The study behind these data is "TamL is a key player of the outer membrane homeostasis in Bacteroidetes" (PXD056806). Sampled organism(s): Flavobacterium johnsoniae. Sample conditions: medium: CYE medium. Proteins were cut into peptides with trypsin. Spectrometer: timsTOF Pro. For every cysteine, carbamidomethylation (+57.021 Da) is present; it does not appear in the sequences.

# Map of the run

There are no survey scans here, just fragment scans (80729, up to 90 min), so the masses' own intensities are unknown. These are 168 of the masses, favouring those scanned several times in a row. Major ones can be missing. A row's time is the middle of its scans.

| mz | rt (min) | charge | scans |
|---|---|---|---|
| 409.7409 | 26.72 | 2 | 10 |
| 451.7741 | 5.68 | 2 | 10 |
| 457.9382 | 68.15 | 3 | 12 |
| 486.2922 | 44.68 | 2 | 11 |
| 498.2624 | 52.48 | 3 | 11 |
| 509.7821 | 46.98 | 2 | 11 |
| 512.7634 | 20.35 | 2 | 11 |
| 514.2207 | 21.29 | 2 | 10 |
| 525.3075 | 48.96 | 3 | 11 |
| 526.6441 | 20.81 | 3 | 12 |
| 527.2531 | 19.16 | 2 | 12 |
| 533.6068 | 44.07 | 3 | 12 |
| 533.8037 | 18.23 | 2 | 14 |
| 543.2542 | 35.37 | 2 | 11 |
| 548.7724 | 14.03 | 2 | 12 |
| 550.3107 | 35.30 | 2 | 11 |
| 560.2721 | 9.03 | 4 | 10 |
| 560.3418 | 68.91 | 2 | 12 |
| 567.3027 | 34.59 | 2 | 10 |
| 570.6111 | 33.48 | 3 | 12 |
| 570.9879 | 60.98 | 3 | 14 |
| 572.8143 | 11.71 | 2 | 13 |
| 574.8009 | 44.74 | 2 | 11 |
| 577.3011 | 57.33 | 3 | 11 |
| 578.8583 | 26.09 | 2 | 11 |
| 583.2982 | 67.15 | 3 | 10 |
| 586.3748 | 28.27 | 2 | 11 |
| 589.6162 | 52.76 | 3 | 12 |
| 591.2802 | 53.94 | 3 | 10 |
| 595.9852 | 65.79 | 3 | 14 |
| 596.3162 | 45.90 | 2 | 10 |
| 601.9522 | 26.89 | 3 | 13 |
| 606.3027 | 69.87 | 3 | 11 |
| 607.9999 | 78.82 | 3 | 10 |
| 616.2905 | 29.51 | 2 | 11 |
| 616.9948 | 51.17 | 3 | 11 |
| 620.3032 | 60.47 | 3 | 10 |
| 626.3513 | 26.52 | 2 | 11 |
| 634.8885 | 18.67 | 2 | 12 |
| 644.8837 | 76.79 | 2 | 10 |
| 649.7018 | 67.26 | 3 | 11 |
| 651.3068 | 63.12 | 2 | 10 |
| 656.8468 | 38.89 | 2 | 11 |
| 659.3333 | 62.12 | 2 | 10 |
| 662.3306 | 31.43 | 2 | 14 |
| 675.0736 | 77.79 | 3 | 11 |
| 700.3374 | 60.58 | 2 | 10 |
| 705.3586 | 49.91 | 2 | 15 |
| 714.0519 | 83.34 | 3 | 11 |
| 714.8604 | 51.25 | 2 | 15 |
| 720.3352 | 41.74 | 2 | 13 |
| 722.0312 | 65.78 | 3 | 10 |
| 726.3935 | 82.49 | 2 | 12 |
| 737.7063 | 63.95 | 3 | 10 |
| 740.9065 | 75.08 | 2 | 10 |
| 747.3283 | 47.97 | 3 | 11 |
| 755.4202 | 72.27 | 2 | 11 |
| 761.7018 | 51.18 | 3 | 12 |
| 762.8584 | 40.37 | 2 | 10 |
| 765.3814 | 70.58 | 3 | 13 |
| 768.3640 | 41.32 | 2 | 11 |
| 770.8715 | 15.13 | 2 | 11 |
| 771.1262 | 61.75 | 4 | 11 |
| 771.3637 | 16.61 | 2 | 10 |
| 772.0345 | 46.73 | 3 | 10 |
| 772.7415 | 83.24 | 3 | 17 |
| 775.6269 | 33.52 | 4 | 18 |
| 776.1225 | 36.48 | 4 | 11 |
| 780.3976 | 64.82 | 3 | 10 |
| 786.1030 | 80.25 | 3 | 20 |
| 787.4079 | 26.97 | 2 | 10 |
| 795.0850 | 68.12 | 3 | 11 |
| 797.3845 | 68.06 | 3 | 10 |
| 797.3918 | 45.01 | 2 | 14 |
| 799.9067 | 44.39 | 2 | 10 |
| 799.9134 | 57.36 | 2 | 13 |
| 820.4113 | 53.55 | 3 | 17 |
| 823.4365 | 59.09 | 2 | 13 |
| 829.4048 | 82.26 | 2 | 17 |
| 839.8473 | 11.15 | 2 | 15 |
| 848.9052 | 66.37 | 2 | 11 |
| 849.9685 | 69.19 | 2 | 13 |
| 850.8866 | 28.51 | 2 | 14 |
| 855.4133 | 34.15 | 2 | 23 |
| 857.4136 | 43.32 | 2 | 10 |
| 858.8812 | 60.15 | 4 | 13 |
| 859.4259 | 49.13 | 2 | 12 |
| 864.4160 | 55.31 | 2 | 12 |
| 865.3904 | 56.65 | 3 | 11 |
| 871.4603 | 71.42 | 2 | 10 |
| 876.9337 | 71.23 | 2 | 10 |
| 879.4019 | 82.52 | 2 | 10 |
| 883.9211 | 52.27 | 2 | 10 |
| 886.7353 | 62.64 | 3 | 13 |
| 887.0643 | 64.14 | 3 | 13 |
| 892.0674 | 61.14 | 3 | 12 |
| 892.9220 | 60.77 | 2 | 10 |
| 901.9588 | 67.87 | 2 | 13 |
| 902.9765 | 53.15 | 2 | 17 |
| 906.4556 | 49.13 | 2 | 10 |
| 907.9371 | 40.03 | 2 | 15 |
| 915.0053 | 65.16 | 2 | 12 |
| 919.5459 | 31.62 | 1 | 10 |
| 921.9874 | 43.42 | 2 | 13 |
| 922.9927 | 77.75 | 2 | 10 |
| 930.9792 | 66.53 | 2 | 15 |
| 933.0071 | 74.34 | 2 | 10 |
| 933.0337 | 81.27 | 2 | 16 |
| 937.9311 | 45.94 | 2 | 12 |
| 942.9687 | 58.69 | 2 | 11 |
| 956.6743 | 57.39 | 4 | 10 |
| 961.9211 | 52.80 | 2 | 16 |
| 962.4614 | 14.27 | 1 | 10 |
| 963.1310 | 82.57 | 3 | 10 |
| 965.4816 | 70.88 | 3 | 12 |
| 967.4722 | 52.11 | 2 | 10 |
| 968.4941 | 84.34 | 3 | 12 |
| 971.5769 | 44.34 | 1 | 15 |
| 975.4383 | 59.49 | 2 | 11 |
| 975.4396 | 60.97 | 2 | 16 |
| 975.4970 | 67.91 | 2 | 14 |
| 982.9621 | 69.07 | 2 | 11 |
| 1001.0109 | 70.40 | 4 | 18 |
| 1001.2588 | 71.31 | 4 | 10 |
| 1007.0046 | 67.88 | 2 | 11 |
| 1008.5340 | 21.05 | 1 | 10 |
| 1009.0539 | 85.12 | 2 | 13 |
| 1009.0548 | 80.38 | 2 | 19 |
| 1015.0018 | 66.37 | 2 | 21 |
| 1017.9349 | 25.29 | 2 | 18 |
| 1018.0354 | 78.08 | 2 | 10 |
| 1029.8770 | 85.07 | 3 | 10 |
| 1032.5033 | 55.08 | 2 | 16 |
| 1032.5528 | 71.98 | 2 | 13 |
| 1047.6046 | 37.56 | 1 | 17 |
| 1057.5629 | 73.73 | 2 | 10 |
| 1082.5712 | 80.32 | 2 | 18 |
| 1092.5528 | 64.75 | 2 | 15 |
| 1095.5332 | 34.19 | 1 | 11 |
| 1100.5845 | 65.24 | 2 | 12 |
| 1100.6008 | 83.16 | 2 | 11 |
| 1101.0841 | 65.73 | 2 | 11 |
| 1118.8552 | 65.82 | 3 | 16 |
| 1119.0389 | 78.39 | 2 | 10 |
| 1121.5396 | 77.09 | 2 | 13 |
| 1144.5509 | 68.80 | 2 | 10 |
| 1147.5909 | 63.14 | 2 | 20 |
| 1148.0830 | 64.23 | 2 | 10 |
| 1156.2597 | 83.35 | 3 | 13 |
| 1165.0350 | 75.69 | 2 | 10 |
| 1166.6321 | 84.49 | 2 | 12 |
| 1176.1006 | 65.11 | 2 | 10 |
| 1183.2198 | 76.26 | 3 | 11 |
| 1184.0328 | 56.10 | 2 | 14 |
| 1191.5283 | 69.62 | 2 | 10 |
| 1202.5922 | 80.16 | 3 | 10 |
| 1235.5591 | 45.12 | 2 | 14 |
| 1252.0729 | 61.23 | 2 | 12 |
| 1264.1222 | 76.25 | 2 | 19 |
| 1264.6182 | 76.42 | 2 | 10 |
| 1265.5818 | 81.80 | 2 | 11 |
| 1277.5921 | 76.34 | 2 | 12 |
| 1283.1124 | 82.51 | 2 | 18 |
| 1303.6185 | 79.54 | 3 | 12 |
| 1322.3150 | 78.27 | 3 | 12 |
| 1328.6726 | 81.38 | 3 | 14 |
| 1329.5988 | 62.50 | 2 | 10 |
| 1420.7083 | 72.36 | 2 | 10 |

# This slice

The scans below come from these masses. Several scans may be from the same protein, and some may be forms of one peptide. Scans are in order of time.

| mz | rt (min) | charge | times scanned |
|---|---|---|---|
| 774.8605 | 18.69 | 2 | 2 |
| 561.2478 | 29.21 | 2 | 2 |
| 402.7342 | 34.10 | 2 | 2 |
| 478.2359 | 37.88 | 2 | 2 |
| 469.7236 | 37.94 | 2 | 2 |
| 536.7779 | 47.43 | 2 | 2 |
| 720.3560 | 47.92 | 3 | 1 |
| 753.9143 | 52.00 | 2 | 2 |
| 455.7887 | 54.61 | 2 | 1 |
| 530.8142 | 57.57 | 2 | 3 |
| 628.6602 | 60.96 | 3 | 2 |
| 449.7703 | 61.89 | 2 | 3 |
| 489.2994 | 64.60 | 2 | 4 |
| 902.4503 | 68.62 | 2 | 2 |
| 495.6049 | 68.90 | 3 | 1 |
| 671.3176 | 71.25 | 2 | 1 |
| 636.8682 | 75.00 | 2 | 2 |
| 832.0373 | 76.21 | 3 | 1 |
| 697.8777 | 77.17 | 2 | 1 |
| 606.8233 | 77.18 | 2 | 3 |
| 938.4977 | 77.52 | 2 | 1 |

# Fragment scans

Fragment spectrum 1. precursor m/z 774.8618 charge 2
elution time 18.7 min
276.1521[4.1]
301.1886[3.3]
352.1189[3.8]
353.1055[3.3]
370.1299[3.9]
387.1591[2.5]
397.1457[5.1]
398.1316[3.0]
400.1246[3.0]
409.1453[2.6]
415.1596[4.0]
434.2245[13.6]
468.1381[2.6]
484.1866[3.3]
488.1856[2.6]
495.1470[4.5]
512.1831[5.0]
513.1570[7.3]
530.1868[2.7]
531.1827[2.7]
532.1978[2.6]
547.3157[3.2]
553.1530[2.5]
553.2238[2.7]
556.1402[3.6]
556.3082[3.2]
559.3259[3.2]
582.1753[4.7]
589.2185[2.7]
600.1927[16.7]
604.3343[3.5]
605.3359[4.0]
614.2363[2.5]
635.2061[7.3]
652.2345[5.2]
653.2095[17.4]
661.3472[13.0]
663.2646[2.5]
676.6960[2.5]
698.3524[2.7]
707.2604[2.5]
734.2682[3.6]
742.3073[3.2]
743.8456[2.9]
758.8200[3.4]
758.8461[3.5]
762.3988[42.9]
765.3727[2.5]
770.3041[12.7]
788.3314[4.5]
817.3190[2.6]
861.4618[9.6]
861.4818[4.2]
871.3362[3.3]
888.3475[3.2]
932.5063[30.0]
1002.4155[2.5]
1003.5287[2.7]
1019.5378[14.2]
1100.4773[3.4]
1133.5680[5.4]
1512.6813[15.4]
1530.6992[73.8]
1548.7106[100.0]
Ion assignments: y2 +EK 276.1521, y4 +GT 434.2245, y5 +I 547.3157, y6 +G 604.3343, y7 +G 661.3472, y8 +T 762.3988, y9 +V 861.4618, y10 +A 932.5063, y11 +S 1019.5378, b4 415.1596, b5 +N(deam) 530.1868, b11 1002.4155, b4-H2O 397.1457, b4-NH3 398.1316, b5-H2O 512.1831, b5-NH3 513.1570, b6-NH3 600.1927, b8-NH3 770.3041, b9-NH3 871.3362, precursor 1548.7106
Call: QDGNN(deam)SAVTGGIGTEK
Probability correct: 90%
Alternative assignments: QDGN(deam)NSAVTGGIGTEK (5%)
Protein: DUF3570 domain-containing protein (SAMN05444388_12510, A0A1M5W928)

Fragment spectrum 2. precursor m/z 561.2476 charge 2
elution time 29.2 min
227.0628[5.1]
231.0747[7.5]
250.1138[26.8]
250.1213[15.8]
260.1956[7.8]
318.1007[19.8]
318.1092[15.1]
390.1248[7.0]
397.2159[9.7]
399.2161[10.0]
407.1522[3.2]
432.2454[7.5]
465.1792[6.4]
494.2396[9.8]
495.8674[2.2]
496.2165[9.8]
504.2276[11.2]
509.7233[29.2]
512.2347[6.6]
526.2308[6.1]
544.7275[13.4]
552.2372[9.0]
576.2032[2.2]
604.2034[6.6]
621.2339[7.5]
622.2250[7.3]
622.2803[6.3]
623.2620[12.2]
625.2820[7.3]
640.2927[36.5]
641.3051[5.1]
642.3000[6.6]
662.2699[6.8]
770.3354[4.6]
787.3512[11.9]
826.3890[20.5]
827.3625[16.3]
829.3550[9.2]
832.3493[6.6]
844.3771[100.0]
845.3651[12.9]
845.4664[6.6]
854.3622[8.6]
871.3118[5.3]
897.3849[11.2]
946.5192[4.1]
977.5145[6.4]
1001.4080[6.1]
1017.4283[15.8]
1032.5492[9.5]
Ion assignments: y3 +YSK 397.2159, y4 +D 512.2347, y5 +Q 640.2927, y6 +F 787.3512, y7 +G 844.3771, y8 2+ +Y 504.2276, y5-H2O 622.2803, y5-NH3 623.2620, y6-NH3 770.3354, y7-H2O 826.3890, y7-NH3 827.3625, b3-NH3 318.1092, b4-NH3 465.1792, b7-NH3 871.3118, a2 250.1213, precursor-H2O 2+ 552.2372, int(QDY) 407.1522, int(YGFQ) 496.2165
Call: NYGFQDYSK
Probability correct: 99%
Alternative assignments: none close
Protein: Beta-lactamase (Fjoh_4807, A5FAG4)

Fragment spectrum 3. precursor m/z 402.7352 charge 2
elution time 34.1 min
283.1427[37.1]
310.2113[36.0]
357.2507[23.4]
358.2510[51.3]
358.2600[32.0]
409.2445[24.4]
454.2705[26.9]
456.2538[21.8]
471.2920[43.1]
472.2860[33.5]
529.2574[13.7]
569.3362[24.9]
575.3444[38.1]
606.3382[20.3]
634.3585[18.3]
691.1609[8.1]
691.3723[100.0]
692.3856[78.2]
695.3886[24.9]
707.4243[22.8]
Ion assignments: y3 +PLK 357.2507, y4 +N 471.2920, y5 +Y 634.3585, y6 +G 691.3723, y4-NH3 454.2705
Call: IGYNPLK
Probability correct: 95%
Alternative assignments: none close
Protein: Beta-lactamase (Fjoh_4807, A5FAG4)

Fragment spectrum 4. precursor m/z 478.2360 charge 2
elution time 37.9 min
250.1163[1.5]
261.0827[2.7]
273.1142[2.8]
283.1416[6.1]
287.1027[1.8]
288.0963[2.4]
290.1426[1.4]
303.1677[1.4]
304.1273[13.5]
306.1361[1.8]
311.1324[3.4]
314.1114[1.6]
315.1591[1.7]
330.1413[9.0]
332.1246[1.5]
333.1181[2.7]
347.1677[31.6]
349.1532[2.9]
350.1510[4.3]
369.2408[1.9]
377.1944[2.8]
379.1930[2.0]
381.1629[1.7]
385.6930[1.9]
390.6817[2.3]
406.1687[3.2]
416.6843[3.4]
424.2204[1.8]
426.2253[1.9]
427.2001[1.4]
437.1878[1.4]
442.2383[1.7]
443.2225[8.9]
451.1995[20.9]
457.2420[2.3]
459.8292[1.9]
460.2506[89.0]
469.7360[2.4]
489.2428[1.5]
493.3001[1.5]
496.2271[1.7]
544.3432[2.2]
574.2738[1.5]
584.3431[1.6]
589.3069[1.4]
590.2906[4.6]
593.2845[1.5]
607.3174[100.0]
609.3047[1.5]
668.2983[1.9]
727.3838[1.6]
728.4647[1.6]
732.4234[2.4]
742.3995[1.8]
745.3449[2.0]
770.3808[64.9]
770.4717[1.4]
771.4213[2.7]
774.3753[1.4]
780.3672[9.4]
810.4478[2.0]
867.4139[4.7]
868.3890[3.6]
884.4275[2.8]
Ion assignments: y2 +DR 290.1426, y3 +G 347.1677, y4 +L 460.2506, y5 +F 607.3174, y6 +Y 770.3808, y6 2+ 385.6930, y7 +N 884.4275, b3 +ANY 349.1532, b4 +F 496.2271, b5 +L 609.3047, y2-NH3 273.1142, y3-NH3 330.1413, y4-H2O 442.2383, y4-NH3 443.2225, y5-H2O 589.3069, y5-NH3 590.2906, y7-NH3 867.4139, b3-NH3 332.1246, int(YFL) 424.2204
Call: ANYFLGDR
Probability correct: 99%
Alternative assignments: none close
Protein: DUF3570 domain-containing protein (SAMN05444388_12510, A0A1M5W928)

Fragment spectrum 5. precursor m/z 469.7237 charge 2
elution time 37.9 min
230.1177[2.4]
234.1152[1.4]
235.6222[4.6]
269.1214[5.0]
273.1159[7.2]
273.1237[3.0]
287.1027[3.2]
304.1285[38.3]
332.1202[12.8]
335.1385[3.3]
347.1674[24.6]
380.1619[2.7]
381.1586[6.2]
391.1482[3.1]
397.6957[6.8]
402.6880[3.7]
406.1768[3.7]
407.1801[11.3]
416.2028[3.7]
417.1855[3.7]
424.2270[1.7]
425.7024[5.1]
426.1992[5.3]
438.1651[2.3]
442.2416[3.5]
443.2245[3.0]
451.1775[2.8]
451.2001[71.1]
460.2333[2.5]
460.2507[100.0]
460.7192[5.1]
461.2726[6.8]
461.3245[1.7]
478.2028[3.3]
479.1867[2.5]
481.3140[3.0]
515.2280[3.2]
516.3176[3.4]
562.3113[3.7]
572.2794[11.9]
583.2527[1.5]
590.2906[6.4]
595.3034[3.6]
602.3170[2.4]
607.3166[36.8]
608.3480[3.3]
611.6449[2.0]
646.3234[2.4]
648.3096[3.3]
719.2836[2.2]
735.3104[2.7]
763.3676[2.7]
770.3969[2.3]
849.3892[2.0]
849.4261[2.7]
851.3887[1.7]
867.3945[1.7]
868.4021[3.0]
Against scan 4, this peptide measures about 17.02 Da lighter. Shared peaks include scan 4's y3, y4, y5 and y6. Moved by the same mass: that scan's b3 to 332.1202, y7 to 867.3945.
Ion assignments: y3 +GDR 347.1674, y4 +L 460.2507, y5 +F 607.3166, y6 +Y 770.3969, y7 +N(-nh3) 867.3945, b3 +AN(-nh3)Y 332.1202, b4 +F 479.1867, y2-NH3 273.1159, y4-H2O 442.2416, y4-NH3 443.2245, y5-NH3 590.2906, y7-H2O 849.3892, a3 304.1285, precursor-H2O 2+ 460.7192
Call: AN(-nh3)YFLGDR
Probability correct: 70%
Alternative assignments: none close
Protein: DUF3570 domain-containing protein (SAMN05444388_12510, A0A1M5W928), if the peptide is right

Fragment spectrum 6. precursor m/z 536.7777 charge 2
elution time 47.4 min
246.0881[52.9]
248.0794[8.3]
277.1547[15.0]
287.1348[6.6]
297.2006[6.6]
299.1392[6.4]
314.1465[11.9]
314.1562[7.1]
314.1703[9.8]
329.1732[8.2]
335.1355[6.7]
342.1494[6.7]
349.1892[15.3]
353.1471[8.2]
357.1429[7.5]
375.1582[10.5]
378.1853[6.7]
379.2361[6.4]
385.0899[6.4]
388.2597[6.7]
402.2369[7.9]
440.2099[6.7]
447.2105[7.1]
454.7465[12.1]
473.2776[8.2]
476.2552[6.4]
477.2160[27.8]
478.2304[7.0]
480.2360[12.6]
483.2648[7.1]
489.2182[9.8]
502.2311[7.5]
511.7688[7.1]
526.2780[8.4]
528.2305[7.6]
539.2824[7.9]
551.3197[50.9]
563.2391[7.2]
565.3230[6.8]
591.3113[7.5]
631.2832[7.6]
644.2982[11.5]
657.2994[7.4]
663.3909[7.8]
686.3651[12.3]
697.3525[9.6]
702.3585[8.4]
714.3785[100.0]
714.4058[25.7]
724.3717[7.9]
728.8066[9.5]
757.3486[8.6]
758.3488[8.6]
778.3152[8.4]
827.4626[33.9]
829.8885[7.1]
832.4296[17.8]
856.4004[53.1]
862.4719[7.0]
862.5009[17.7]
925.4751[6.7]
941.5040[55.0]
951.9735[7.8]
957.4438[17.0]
Ion assignments: y4 388.2597, y5 +Y 551.3197, y6 +Y 714.3785, y7 +I 827.4626, y8 +N 941.5040, b2 +MN 246.0881, y6-NH3 697.3525, b3-NH3 342.1494, int(IYYV) 539.2824
Call: MNIYYVAAK
Probability correct: 99%
Alternative assignments: none close
Protein: Phospholipid/glycerol acyltransferase domain-containing protein (SAMN05444388_105142, A0A1M5NVM8)

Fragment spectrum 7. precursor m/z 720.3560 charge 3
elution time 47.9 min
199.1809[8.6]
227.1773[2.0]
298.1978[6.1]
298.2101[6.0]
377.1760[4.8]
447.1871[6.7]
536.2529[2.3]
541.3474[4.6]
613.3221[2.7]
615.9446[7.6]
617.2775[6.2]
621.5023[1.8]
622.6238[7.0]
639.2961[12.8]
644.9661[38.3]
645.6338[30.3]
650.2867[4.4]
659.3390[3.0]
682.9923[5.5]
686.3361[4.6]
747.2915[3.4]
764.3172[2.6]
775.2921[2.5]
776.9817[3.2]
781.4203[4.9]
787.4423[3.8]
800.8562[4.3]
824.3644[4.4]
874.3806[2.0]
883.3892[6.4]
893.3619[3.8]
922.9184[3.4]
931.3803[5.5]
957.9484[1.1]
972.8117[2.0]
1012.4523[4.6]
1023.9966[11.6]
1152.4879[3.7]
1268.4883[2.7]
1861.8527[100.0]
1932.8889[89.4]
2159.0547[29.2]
Ion assignments: y3 +DSR 377.1760, y7 764.3172, y8 +E 893.3619, y8 2+ 447.1871, y11 +GTT 1152.4879, y17 1861.8527, y18 +A 1932.8889, y18 3+ 644.9661, b2 +LI 227.1773, b3 +A 298.2101, y7-NH3 747.2915, y15-H2O 2+ 824.3644, y16-NH3 2+ 874.3806, y17-NH3 2+ 922.9184, y18-H2O 2+ 957.9484, a2 199.1809, precursor 2159.0547
Call: LIAPVELRN(deam)GTTEDNGTDSR
Probability correct: 70%
Alternative assignments: none close
Protein: DUF3570 domain-containing protein (SAMN05444388_12510, A0A1M5W928), if the peptide is right

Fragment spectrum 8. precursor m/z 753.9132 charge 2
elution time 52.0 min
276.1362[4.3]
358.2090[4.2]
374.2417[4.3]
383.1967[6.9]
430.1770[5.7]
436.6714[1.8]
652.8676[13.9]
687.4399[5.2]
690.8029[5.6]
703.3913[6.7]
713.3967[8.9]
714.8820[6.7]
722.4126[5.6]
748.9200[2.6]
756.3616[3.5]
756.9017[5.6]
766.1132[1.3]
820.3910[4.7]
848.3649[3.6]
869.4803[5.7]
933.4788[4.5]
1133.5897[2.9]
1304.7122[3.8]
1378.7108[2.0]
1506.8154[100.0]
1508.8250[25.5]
Ion assignments: y3 +NLK 374.2417, y6 +ISL 687.4399, y12 1304.7122, y12 2+ 652.8676, y13 2+ +T 703.3913, b8 820.3910, b9 +I 933.4788, b11 +SL 1133.5897, b9-CH4SO 869.4803, precursor 1506.8154
Call: TTGM(ox)KGDIISLNLK
Probability correct: 90%
Alternative assignments: none close
Protein: DUF3570 domain-containing protein (SAMN05444388_12510, A0A1M5W928)

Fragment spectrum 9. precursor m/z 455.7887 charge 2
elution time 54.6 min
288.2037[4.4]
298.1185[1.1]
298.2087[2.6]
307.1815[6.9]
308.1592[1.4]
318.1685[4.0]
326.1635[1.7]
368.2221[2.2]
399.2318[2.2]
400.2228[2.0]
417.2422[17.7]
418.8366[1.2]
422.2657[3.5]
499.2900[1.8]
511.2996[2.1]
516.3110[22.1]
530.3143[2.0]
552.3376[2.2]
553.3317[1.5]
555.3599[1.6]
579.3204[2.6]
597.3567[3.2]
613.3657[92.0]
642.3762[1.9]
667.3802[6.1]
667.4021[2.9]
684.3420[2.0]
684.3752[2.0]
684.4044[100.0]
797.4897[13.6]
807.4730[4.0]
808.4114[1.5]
Ion assignments: y2 +LR 288.2037, y3 +E 417.2422, y4 +V 516.3110, y5 +P 613.3657, y5 2+ 307.1815, y6 +A 684.4044, y7 +I 797.4897, b3 +LIA 298.2087, y3-H2O 399.2318, y3-NH3 400.2228, y4-NH3 499.2900, y6-NH3 667.3802
Call: LIAPVELR
Probability correct: 99%
Alternative assignments: none close
Protein: DUF3570 domain-containing protein (SAMN05444388_12510, A0A1M5W928)

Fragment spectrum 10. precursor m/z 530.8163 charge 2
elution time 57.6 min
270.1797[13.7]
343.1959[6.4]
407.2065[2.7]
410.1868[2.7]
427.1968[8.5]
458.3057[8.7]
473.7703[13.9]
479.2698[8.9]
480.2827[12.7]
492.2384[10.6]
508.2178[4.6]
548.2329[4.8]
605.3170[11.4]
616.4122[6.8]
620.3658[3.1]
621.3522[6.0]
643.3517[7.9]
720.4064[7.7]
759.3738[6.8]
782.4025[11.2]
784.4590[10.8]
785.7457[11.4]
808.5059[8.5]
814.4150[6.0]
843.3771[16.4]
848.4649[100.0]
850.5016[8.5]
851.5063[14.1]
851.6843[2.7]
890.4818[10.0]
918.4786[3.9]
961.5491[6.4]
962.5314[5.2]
Ion assignments: y3 +TMR 407.2065, y6 +TLV 720.4064, y8 +GA 848.4649, y9 +L 961.5491, b3 +VLG 270.1797, int(LGAT) 343.1959
Call: VLGATLVTMR
Probability correct: 99%
Alternative assignments: none close
Protein: Beta-lactamase (Fjoh_4807, A5FAG4)

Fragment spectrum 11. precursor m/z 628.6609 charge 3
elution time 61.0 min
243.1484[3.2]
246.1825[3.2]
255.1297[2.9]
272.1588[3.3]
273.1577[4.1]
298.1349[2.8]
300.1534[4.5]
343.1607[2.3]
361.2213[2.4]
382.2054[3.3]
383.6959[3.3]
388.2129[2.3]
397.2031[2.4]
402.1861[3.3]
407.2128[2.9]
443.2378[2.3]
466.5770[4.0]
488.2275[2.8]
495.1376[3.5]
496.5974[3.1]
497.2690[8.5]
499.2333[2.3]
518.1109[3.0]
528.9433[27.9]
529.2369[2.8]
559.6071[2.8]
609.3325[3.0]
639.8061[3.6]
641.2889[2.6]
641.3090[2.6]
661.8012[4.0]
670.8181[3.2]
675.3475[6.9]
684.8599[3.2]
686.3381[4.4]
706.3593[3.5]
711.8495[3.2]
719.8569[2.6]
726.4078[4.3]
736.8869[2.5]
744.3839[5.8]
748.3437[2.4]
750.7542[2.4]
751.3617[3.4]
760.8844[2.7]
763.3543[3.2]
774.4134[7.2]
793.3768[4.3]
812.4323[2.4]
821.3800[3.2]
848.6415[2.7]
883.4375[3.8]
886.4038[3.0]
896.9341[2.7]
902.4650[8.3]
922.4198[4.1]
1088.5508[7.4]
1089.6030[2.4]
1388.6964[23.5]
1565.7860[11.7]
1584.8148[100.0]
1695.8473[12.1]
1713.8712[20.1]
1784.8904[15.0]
Ion assignments: y2 +VK 246.1825, y5 +NEW 675.3475, y6 +V 774.4134, y7 +Q 902.4650, y8 +W 1088.5508, y11 +GDK 1388.6964, y12 2+ +V 744.3839, y13 +P 1584.8148, y13 3+ 528.9433, y14 +E 1713.8712, y15 +A 1784.8904, b3 +VAE 300.1534, b4 +P 397.2031, y11-NH3 2+ 686.3381, y14-H2O 1695.8473, a3 272.1588, int(VNE) 343.1607, int(KWQ) 443.2378, int(PVGDK) 497.2690, int(VNEW) 529.2369
Call: VAEPVGDKWQVNEWVK
Probability correct: 99%
Alternative assignments: none close
Protein: 2,3,4,5-tetrahydropyridine-2-carboxylate N-succinyltransferase (SAMN05444388_105269, A0A1M5P7Z2)

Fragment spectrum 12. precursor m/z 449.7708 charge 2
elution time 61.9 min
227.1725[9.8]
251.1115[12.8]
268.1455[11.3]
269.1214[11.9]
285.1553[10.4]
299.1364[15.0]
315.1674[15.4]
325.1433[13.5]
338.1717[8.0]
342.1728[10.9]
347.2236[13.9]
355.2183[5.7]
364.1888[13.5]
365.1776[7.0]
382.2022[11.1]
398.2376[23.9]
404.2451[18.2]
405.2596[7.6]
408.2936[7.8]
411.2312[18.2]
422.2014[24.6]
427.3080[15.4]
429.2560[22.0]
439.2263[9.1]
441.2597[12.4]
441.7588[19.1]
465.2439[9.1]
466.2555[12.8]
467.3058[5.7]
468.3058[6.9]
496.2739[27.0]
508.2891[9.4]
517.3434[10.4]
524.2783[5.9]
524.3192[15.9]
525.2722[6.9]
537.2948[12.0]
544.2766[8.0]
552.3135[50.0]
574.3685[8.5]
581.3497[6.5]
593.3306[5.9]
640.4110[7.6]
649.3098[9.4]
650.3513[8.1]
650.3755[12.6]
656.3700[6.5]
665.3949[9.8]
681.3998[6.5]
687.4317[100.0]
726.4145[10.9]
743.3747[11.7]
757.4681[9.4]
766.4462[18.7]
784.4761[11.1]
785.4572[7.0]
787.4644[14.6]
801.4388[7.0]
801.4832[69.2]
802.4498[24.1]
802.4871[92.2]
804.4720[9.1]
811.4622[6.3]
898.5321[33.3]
Ion assignments: y3 +ISK 347.2236, y4 +G 404.2451, y5 +L 517.3434, y7 +GL 687.4317, y8 +N 801.4832, b3 +PNG 269.1214, b4 +L 382.2022, b6 +LG 552.3135, b7 +I 665.3949, b3-H2O 251.1115, b4-H2O 364.1888, b4-NH3 365.1776, precursor-NH3 2+ 441.2597, int(NGLL) 398.2376
Call: PNGLLGISK
Probability correct: 99%
Alternative assignments: none close
Protein: DUF3570 domain-containing protein (SAMN05444388_12510, A0A1M5W928)

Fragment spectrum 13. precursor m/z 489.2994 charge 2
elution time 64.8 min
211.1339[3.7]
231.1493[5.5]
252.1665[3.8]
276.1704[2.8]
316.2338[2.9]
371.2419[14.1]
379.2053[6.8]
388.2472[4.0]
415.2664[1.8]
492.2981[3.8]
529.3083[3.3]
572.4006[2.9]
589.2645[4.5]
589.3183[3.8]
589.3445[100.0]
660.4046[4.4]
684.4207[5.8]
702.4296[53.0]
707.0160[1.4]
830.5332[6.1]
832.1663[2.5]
Ion assignments: y3 +GFR 379.2053, y4 +L 492.2981, y5 +P 589.3445, y6 +L 702.4296, y7 +K 830.5332, b2 +FK 276.1704, b3-H2O 371.2419
Call: FKLPLGFR
Probability correct: 99%
Alternative assignments: none close
Protein: DUF3570 domain-containing protein (SAMN05444388_12510, A0A1M5W928)

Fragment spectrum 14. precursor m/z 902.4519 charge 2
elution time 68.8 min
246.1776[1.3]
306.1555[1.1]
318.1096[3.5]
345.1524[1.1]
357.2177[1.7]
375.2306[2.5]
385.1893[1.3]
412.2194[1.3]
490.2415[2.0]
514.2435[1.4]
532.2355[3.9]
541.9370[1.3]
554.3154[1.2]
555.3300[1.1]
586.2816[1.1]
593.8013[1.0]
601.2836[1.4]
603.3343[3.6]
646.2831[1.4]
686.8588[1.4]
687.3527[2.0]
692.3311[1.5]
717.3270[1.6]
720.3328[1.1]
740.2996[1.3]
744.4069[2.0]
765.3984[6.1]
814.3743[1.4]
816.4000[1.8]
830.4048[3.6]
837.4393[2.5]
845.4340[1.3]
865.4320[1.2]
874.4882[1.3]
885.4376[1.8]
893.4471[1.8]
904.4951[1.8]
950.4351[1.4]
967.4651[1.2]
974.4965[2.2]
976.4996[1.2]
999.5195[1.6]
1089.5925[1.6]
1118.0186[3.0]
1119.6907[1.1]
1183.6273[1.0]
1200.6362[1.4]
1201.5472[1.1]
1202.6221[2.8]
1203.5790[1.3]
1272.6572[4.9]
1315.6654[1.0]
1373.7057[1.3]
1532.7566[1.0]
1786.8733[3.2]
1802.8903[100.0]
Ion assignments: y2 +VK 246.1776, y3 +Q(deam) 375.2306, y4 +D 490.2415, y5 +I 603.3343, y7 +AY 837.4393, y8 +H 974.4965, y11 +ANL 1272.6572, y12 +T 1373.7057, y12 2+ 687.3527, b3 +MGE 318.1096, b5 +LT 532.2355, b7 +AN 717.3270, b8 +L 830.4048, b9 +H 967.4651, b11 +AY 1201.5472, b11 2+ 601.2836, y10-H2O 1183.6273, b9-NH3 950.4351, precursor-H2O 2+ 893.4471
Call: MGELTANLHAYIDQ(deam)VK
Probability correct: 98%
Alternative assignments: none close
Protein: DUF3570 domain-containing protein (SAMN05444388_12510, A0A1M5W928)

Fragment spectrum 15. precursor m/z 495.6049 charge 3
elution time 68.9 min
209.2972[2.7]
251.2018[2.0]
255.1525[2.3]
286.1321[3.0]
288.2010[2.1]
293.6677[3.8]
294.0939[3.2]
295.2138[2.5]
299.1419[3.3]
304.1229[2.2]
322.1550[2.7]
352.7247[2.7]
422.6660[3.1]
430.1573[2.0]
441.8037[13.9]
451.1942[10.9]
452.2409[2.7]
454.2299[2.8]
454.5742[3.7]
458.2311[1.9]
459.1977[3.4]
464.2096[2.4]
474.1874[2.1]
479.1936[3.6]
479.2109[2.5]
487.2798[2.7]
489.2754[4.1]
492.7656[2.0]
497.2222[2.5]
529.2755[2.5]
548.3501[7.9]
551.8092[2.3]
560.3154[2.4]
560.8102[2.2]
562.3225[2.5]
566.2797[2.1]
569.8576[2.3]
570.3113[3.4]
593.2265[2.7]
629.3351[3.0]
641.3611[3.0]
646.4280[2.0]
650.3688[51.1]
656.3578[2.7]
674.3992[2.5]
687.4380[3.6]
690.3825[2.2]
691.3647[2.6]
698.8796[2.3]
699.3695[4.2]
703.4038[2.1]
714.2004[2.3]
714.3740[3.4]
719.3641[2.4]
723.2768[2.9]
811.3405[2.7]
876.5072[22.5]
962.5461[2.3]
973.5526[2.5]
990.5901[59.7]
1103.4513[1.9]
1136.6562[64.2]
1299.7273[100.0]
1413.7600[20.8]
Relative to scan 4, this peptide measures about 529.34 Da heavier. Shifted by that mass, divided by the ion's charge: that scan's y3 to 876.5072 (y7 here), y5 to 1136.6562 (y9 here), y6 to 1299.7273 (y10 here), y6 2+ to 650.3688 (y10 2+ here), y7 to 1413.7600 (y11 here).
Ion assignments: y2 +IR 288.2010, y4 +FI 548.3501, y7 +GDR 876.5072, y9 +FL 1136.6562, y10 +Y 1299.7273, y10 2+ 650.3688, y11 +N 1413.7600, y5-NH3 687.4380, y9-NH3 2+ 560.3154, y10-H2O 2+ 641.3611, y11-NH3 2+ 698.8796, b4-NH3 479.1936
Call: ANYFLGDRFIIR
Probability correct: 98%
Alternative assignments: none close
Protein: DUF3570 domain-containing protein (SAMN05444388_12510, A0A1M5W928)

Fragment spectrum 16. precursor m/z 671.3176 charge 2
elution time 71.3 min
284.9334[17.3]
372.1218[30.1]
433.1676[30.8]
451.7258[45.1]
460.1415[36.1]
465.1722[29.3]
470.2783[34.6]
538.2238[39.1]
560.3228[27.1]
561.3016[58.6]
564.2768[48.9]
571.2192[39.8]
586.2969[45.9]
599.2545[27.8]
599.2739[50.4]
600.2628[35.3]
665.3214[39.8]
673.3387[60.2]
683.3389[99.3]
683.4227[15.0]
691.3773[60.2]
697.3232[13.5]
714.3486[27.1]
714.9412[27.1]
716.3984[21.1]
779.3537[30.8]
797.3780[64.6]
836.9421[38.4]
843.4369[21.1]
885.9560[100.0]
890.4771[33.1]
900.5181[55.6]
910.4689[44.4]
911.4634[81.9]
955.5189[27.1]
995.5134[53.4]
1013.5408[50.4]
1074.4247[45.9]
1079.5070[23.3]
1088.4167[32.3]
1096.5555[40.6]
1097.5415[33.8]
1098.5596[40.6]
Ion assignments: y4 586.2969, y5 +P 683.3389, y6 +N 797.3780, y7 +L 910.4689, y8 +W 1096.5555, y5-H2O 665.3214, y8-NH3 1079.5070
Call: NMWLNPEFYK
Probability correct: 99%
Alternative assignments: none close
Protein: Beta-lactamase (Fjoh_4807, A5FAG4)

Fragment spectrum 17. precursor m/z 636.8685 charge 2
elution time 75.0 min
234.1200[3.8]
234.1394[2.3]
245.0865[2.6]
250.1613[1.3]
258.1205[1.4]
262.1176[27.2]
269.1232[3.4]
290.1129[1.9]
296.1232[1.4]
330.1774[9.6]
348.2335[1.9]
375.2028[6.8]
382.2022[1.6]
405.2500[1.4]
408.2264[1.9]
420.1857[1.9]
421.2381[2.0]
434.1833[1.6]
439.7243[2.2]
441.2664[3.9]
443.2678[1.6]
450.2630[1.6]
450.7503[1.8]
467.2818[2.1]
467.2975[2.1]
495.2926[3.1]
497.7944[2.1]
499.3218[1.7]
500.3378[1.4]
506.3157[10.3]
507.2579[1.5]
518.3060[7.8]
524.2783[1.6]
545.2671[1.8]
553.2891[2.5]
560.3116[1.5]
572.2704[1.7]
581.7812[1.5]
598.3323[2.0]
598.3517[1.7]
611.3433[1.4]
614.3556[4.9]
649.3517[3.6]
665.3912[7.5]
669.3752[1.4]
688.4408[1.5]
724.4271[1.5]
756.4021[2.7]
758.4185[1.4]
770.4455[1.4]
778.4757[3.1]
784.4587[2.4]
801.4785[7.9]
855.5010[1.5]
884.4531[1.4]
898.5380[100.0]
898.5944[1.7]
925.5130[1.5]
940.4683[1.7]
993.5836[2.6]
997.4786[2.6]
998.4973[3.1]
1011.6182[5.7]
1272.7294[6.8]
Ion assignments: y8 801.4785, y9 +P 898.5380, y10 +L 1011.6182, y10 2+ 506.3157, b2 +FN 262.1176, b3 +L 375.2028, b7 756.4021, y5-H2O 499.3218, y8-NH3 784.4587, y10-NH3 2+ 497.7944, a2 234.1200, precursor 1272.7294, int(PNG) 269.1232, int(PNGLL) 495.2926
Call: FNLPNGLLGISK
Probability correct: 90%
Alternative assignments: none close
Protein: DUF3570 domain-containing protein (SAMN05444388_12510, A0A1M5W928)

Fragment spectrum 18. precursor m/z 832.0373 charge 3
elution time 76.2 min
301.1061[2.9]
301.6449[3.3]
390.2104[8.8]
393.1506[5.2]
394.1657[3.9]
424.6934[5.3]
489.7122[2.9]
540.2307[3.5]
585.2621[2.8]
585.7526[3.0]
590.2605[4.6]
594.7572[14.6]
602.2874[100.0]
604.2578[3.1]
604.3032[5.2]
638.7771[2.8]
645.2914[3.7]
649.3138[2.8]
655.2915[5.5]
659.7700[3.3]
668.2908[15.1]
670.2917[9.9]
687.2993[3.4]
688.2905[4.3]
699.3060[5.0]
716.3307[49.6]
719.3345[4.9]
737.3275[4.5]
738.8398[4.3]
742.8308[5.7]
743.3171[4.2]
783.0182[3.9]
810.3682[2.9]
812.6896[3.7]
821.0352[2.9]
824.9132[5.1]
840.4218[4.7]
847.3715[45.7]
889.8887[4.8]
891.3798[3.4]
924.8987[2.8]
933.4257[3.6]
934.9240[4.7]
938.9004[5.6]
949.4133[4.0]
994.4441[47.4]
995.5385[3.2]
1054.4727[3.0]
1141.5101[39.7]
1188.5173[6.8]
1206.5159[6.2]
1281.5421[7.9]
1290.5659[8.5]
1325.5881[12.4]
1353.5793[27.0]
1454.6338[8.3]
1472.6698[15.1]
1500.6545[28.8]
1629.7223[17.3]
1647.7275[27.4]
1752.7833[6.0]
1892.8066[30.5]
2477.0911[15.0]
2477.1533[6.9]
Ion assignments: y3 +TNR 390.2104, y5 +PD 602.2874, y5 2+ 301.6449, y6 +N 716.3307, y7 +M 847.3715, y8 +F 994.4441, y9 +F 1141.5101, b7 743.3171, b12 1206.5159, b13 +F 1353.5793, b14 +F 1500.6545, b15 +F 1647.7275, b16 2+ +M 889.8887, b17 +N 1892.8066, y5-NH3 585.2621, y6-NH3 699.3060, b12-H2O 1188.5173, b12-H2O 2+ 594.7572, b13-H2O 2+ 668.2908, b15-H2O 1629.7223, a13 1325.5881, int(FFMN) 540.2307
Call: ANDFGHTGFTGTFFFMNPDTNR
Probability correct: 90%
Alternative assignments: none close
Protein: Beta-lactamase (Fjoh_4807, A5FAG4)

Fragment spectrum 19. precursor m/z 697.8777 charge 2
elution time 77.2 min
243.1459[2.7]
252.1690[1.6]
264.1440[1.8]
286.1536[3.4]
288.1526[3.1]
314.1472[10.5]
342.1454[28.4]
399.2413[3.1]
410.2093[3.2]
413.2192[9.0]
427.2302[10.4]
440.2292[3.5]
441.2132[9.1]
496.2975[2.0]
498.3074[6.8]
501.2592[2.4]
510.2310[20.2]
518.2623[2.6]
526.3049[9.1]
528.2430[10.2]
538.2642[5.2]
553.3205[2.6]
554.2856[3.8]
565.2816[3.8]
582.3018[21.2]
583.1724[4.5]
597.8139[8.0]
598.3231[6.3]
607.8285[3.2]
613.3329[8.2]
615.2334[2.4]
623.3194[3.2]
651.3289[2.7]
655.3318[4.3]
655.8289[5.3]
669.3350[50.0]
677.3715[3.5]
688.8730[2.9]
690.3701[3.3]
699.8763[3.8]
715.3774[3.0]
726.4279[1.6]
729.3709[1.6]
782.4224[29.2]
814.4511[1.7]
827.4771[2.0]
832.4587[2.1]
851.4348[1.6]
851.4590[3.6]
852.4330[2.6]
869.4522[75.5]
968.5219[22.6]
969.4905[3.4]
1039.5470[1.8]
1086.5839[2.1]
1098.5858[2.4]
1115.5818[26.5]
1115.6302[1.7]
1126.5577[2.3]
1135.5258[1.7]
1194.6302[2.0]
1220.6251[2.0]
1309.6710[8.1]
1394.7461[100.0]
Ion assignments: y4 582.3018, y5 +S 669.3350, y6 +L 782.4224, y7 +S 869.4522, y8 +V 968.5219, y9 +F 1115.5818, b4 427.2302, b5 +V 526.3049, b6 +S 613.3329, b7 +L 726.4279, b11 1220.6251, y4-NH3 565.2816, y5-H2O 651.3289, y7-H2O 851.4348, y7-NH3 852.4330, y10-H2O 1194.6302, y10-H2O 2+ 597.8139, b10-H2O 1039.5470, a3 252.1690, a4 399.2413, a5 498.3074, precursor-H2O 2+ 688.8730, precursor 1394.7461, int(SLS) 288.1526, int(S(-h2o)PF) 314.1472, int(S(-h2o)PFV) 413.2192
Call: LS(-h2o)PFVSLSPFYR
Probability correct: 35%
Alternative assignments: none close
Protein: DUF3570 domain-containing protein (SAMN05444388_12510, A0A1M5W928), if the peptide is right

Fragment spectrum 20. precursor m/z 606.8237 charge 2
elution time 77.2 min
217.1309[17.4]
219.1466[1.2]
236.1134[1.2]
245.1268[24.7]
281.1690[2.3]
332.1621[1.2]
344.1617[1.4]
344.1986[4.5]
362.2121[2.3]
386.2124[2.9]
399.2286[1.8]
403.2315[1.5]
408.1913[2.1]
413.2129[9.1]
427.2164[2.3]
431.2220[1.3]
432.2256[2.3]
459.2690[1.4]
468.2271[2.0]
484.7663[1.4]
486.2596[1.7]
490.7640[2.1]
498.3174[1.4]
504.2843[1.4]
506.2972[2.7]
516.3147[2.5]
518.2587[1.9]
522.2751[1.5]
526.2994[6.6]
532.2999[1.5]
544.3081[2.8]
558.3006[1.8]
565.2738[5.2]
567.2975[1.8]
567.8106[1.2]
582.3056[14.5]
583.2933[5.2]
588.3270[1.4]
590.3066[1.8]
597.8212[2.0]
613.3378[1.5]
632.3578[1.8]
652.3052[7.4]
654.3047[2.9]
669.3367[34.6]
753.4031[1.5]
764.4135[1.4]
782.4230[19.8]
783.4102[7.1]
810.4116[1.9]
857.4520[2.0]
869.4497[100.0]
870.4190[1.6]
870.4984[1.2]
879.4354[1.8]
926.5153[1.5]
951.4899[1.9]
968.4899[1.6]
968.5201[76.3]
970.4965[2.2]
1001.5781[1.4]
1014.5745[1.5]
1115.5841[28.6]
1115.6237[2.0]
Ion assignments: y4 582.3056, y5 +S 669.3367, y6 +L 782.4230, y7 +S 869.4497, y8 +V 968.5201, y8 2+ 484.7663, y9 +F 1115.5841, y9 2+ 558.3006, b2 +PF 245.1268, b3 +V 344.1986, b4 +S 431.2220, b5 +L 544.3081, y3-NH3 468.2271, y4-NH3 565.2738, y5-NH3 652.3052, y6-H2O 764.4135, y8-NH3 951.4899, b4-H2O 413.2129, b5-H2O 526.2994, b6-H2O 613.3378, b8-H2O 857.4520, a2 217.1309, a4 403.2315, a5 516.3147, precursor-H2O 2+ 597.8212, int(SPF) 332.1621, int(PFY) 408.1913
Call: PFVSLSPFYR
Probability correct: 99%
Alternative assignments: none close
Protein: DUF3570 domain-containing protein (SAMN05444388_12510, A0A1M5W928)

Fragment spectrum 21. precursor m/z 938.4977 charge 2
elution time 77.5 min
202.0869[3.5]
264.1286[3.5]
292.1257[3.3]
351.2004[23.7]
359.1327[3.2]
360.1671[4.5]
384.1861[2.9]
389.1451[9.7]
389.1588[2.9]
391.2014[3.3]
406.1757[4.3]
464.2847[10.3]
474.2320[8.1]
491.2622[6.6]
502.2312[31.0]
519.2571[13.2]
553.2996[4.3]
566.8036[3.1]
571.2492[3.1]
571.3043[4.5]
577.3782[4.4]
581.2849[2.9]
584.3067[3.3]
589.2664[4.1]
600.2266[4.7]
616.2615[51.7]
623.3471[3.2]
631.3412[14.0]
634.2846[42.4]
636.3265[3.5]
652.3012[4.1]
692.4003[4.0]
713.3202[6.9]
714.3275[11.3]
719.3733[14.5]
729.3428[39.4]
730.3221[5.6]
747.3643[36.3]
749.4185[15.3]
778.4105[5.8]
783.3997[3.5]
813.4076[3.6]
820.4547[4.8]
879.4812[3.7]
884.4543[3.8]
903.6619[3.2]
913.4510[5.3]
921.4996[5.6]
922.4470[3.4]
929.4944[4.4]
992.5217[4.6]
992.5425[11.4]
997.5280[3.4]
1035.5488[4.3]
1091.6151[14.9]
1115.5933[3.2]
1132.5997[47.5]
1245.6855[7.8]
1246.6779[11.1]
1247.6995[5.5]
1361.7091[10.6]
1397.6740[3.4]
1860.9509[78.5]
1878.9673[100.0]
Ion assignments: y6 631.3412, y7 +F 778.4105, y9 +IT 992.5425, y10 +V 1091.6151, b8 884.4543, b9 +I 997.5280, precursor-H2O 2+ 929.4944
Call: IALEDGWVITFPQGTTK
Probability correct: 90%
Alternative assignments: none close
Protein: Phospholipid/glycerol acyltransferase domain-containing protein (SAMN05444388_105142, A0A1M5NVM8)

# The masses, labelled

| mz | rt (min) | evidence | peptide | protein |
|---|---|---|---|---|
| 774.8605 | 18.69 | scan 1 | QDGNN(deam)SAVTGGIGTEK (site uncertain) | DUF3570 domain-containing protein (A0A1M5W928) |
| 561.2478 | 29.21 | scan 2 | NYGFQDYSK | Beta-lactamase (A5FAG4) |
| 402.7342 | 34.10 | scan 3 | IGYNPLK | Beta-lactamase (A5FAG4) |
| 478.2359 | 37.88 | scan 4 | ANYFLGDR | DUF3570 domain-containing protein (A0A1M5W928) |
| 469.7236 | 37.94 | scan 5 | AN(-nh3)YFLGDR (uncertain) | DUF3570 domain-containing protein (A0A1M5W928), if the peptide is right |
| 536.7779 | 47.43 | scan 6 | MNIYYVAAK | Phospholipid/glycerol acyltransferase domain-containing protein (A0A1M5NVM8) |
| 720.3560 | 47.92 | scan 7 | LIAPVELRN(deam)GTTEDNGTDSR (uncertain) | DUF3570 domain-containing protein (A0A1M5W928), if the peptide is right |
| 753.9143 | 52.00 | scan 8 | TTGM(ox)KGDIISLNLK | DUF3570 domain-containing protein (A0A1M5W928) |
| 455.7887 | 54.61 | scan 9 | LIAPVELR | DUF3570 domain-containing protein (A0A1M5W928) |
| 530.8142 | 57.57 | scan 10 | VLGATLVTMR | Beta-lactamase (A5FAG4) |
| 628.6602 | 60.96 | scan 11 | VAEPVGDKWQVNEWVK | 2,3,4,5-tetrahydropyridine-2-carboxylate N-succinyltransferase (A0A1M5P7Z2) |
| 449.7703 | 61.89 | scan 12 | PNGLLGISK | DUF3570 domain-containing protein (A0A1M5W928) |
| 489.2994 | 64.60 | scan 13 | FKLPLGFR | DUF3570 domain-containing protein (A0A1M5W928) |
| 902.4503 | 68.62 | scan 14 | MGELTANLHAYIDQ(deam)VK | DUF3570 domain-containing protein (A0A1M5W928) |
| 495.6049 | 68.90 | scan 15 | ANYFLGDRFIIR | DUF3570 domain-containing protein (A0A1M5W928) |
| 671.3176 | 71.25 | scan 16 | NMWLNPEFYK | Beta-lactamase (A5FAG4) |
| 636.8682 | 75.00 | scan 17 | FNLPNGLLGISK | DUF3570 domain-containing protein (A0A1M5W928) |
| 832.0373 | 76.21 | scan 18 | ANDFGHTGFTGTFFFMNPDTNR | Beta-lactamase (A5FAG4) |
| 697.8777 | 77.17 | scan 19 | LS(-h2o)PFVSLSPFYR (only a guess) | DUF3570 domain-containing protein (A0A1M5W928), if the peptide is right |
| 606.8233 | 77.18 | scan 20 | PFVSLSPFYR | DUF3570 domain-containing protein (A0A1M5W928) |
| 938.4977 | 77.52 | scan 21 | IALEDGWVITFPQGTTK | Phospholipid/glycerol acyltransferase domain-containing protein (A0A1M5NVM8) |

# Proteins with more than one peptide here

- Scans 1, 4, 8, 9, 12, 13, 14, 15, 17 and 20: 10 peptides of DUF3570 domain-containing protein (SAMN05444388_12510, A0A1M5W928). These scans cover residues 46-61, 163-186, 254-273, 300-309, 352-363 and 377-390 of its 392 residues. Scans 5, 7 and 19 may belong here too.
- Scans 2, 3, 10, 16 and 18: 5 peptides of Beta-lactamase (Fjoh_4807, A5FAG4). These scans cover residues 70-78, 96-105, 207-216, 271-277 and 380-401 of its 434 residues.
- Scans 6 and 21: 2 peptides of Phospholipid/glycerol acyltransferase domain-containing protein (SAMN05444388_105142, A0A1M5NVM8). These scans cover residues 95-103 and 150-166 of its 269 residues.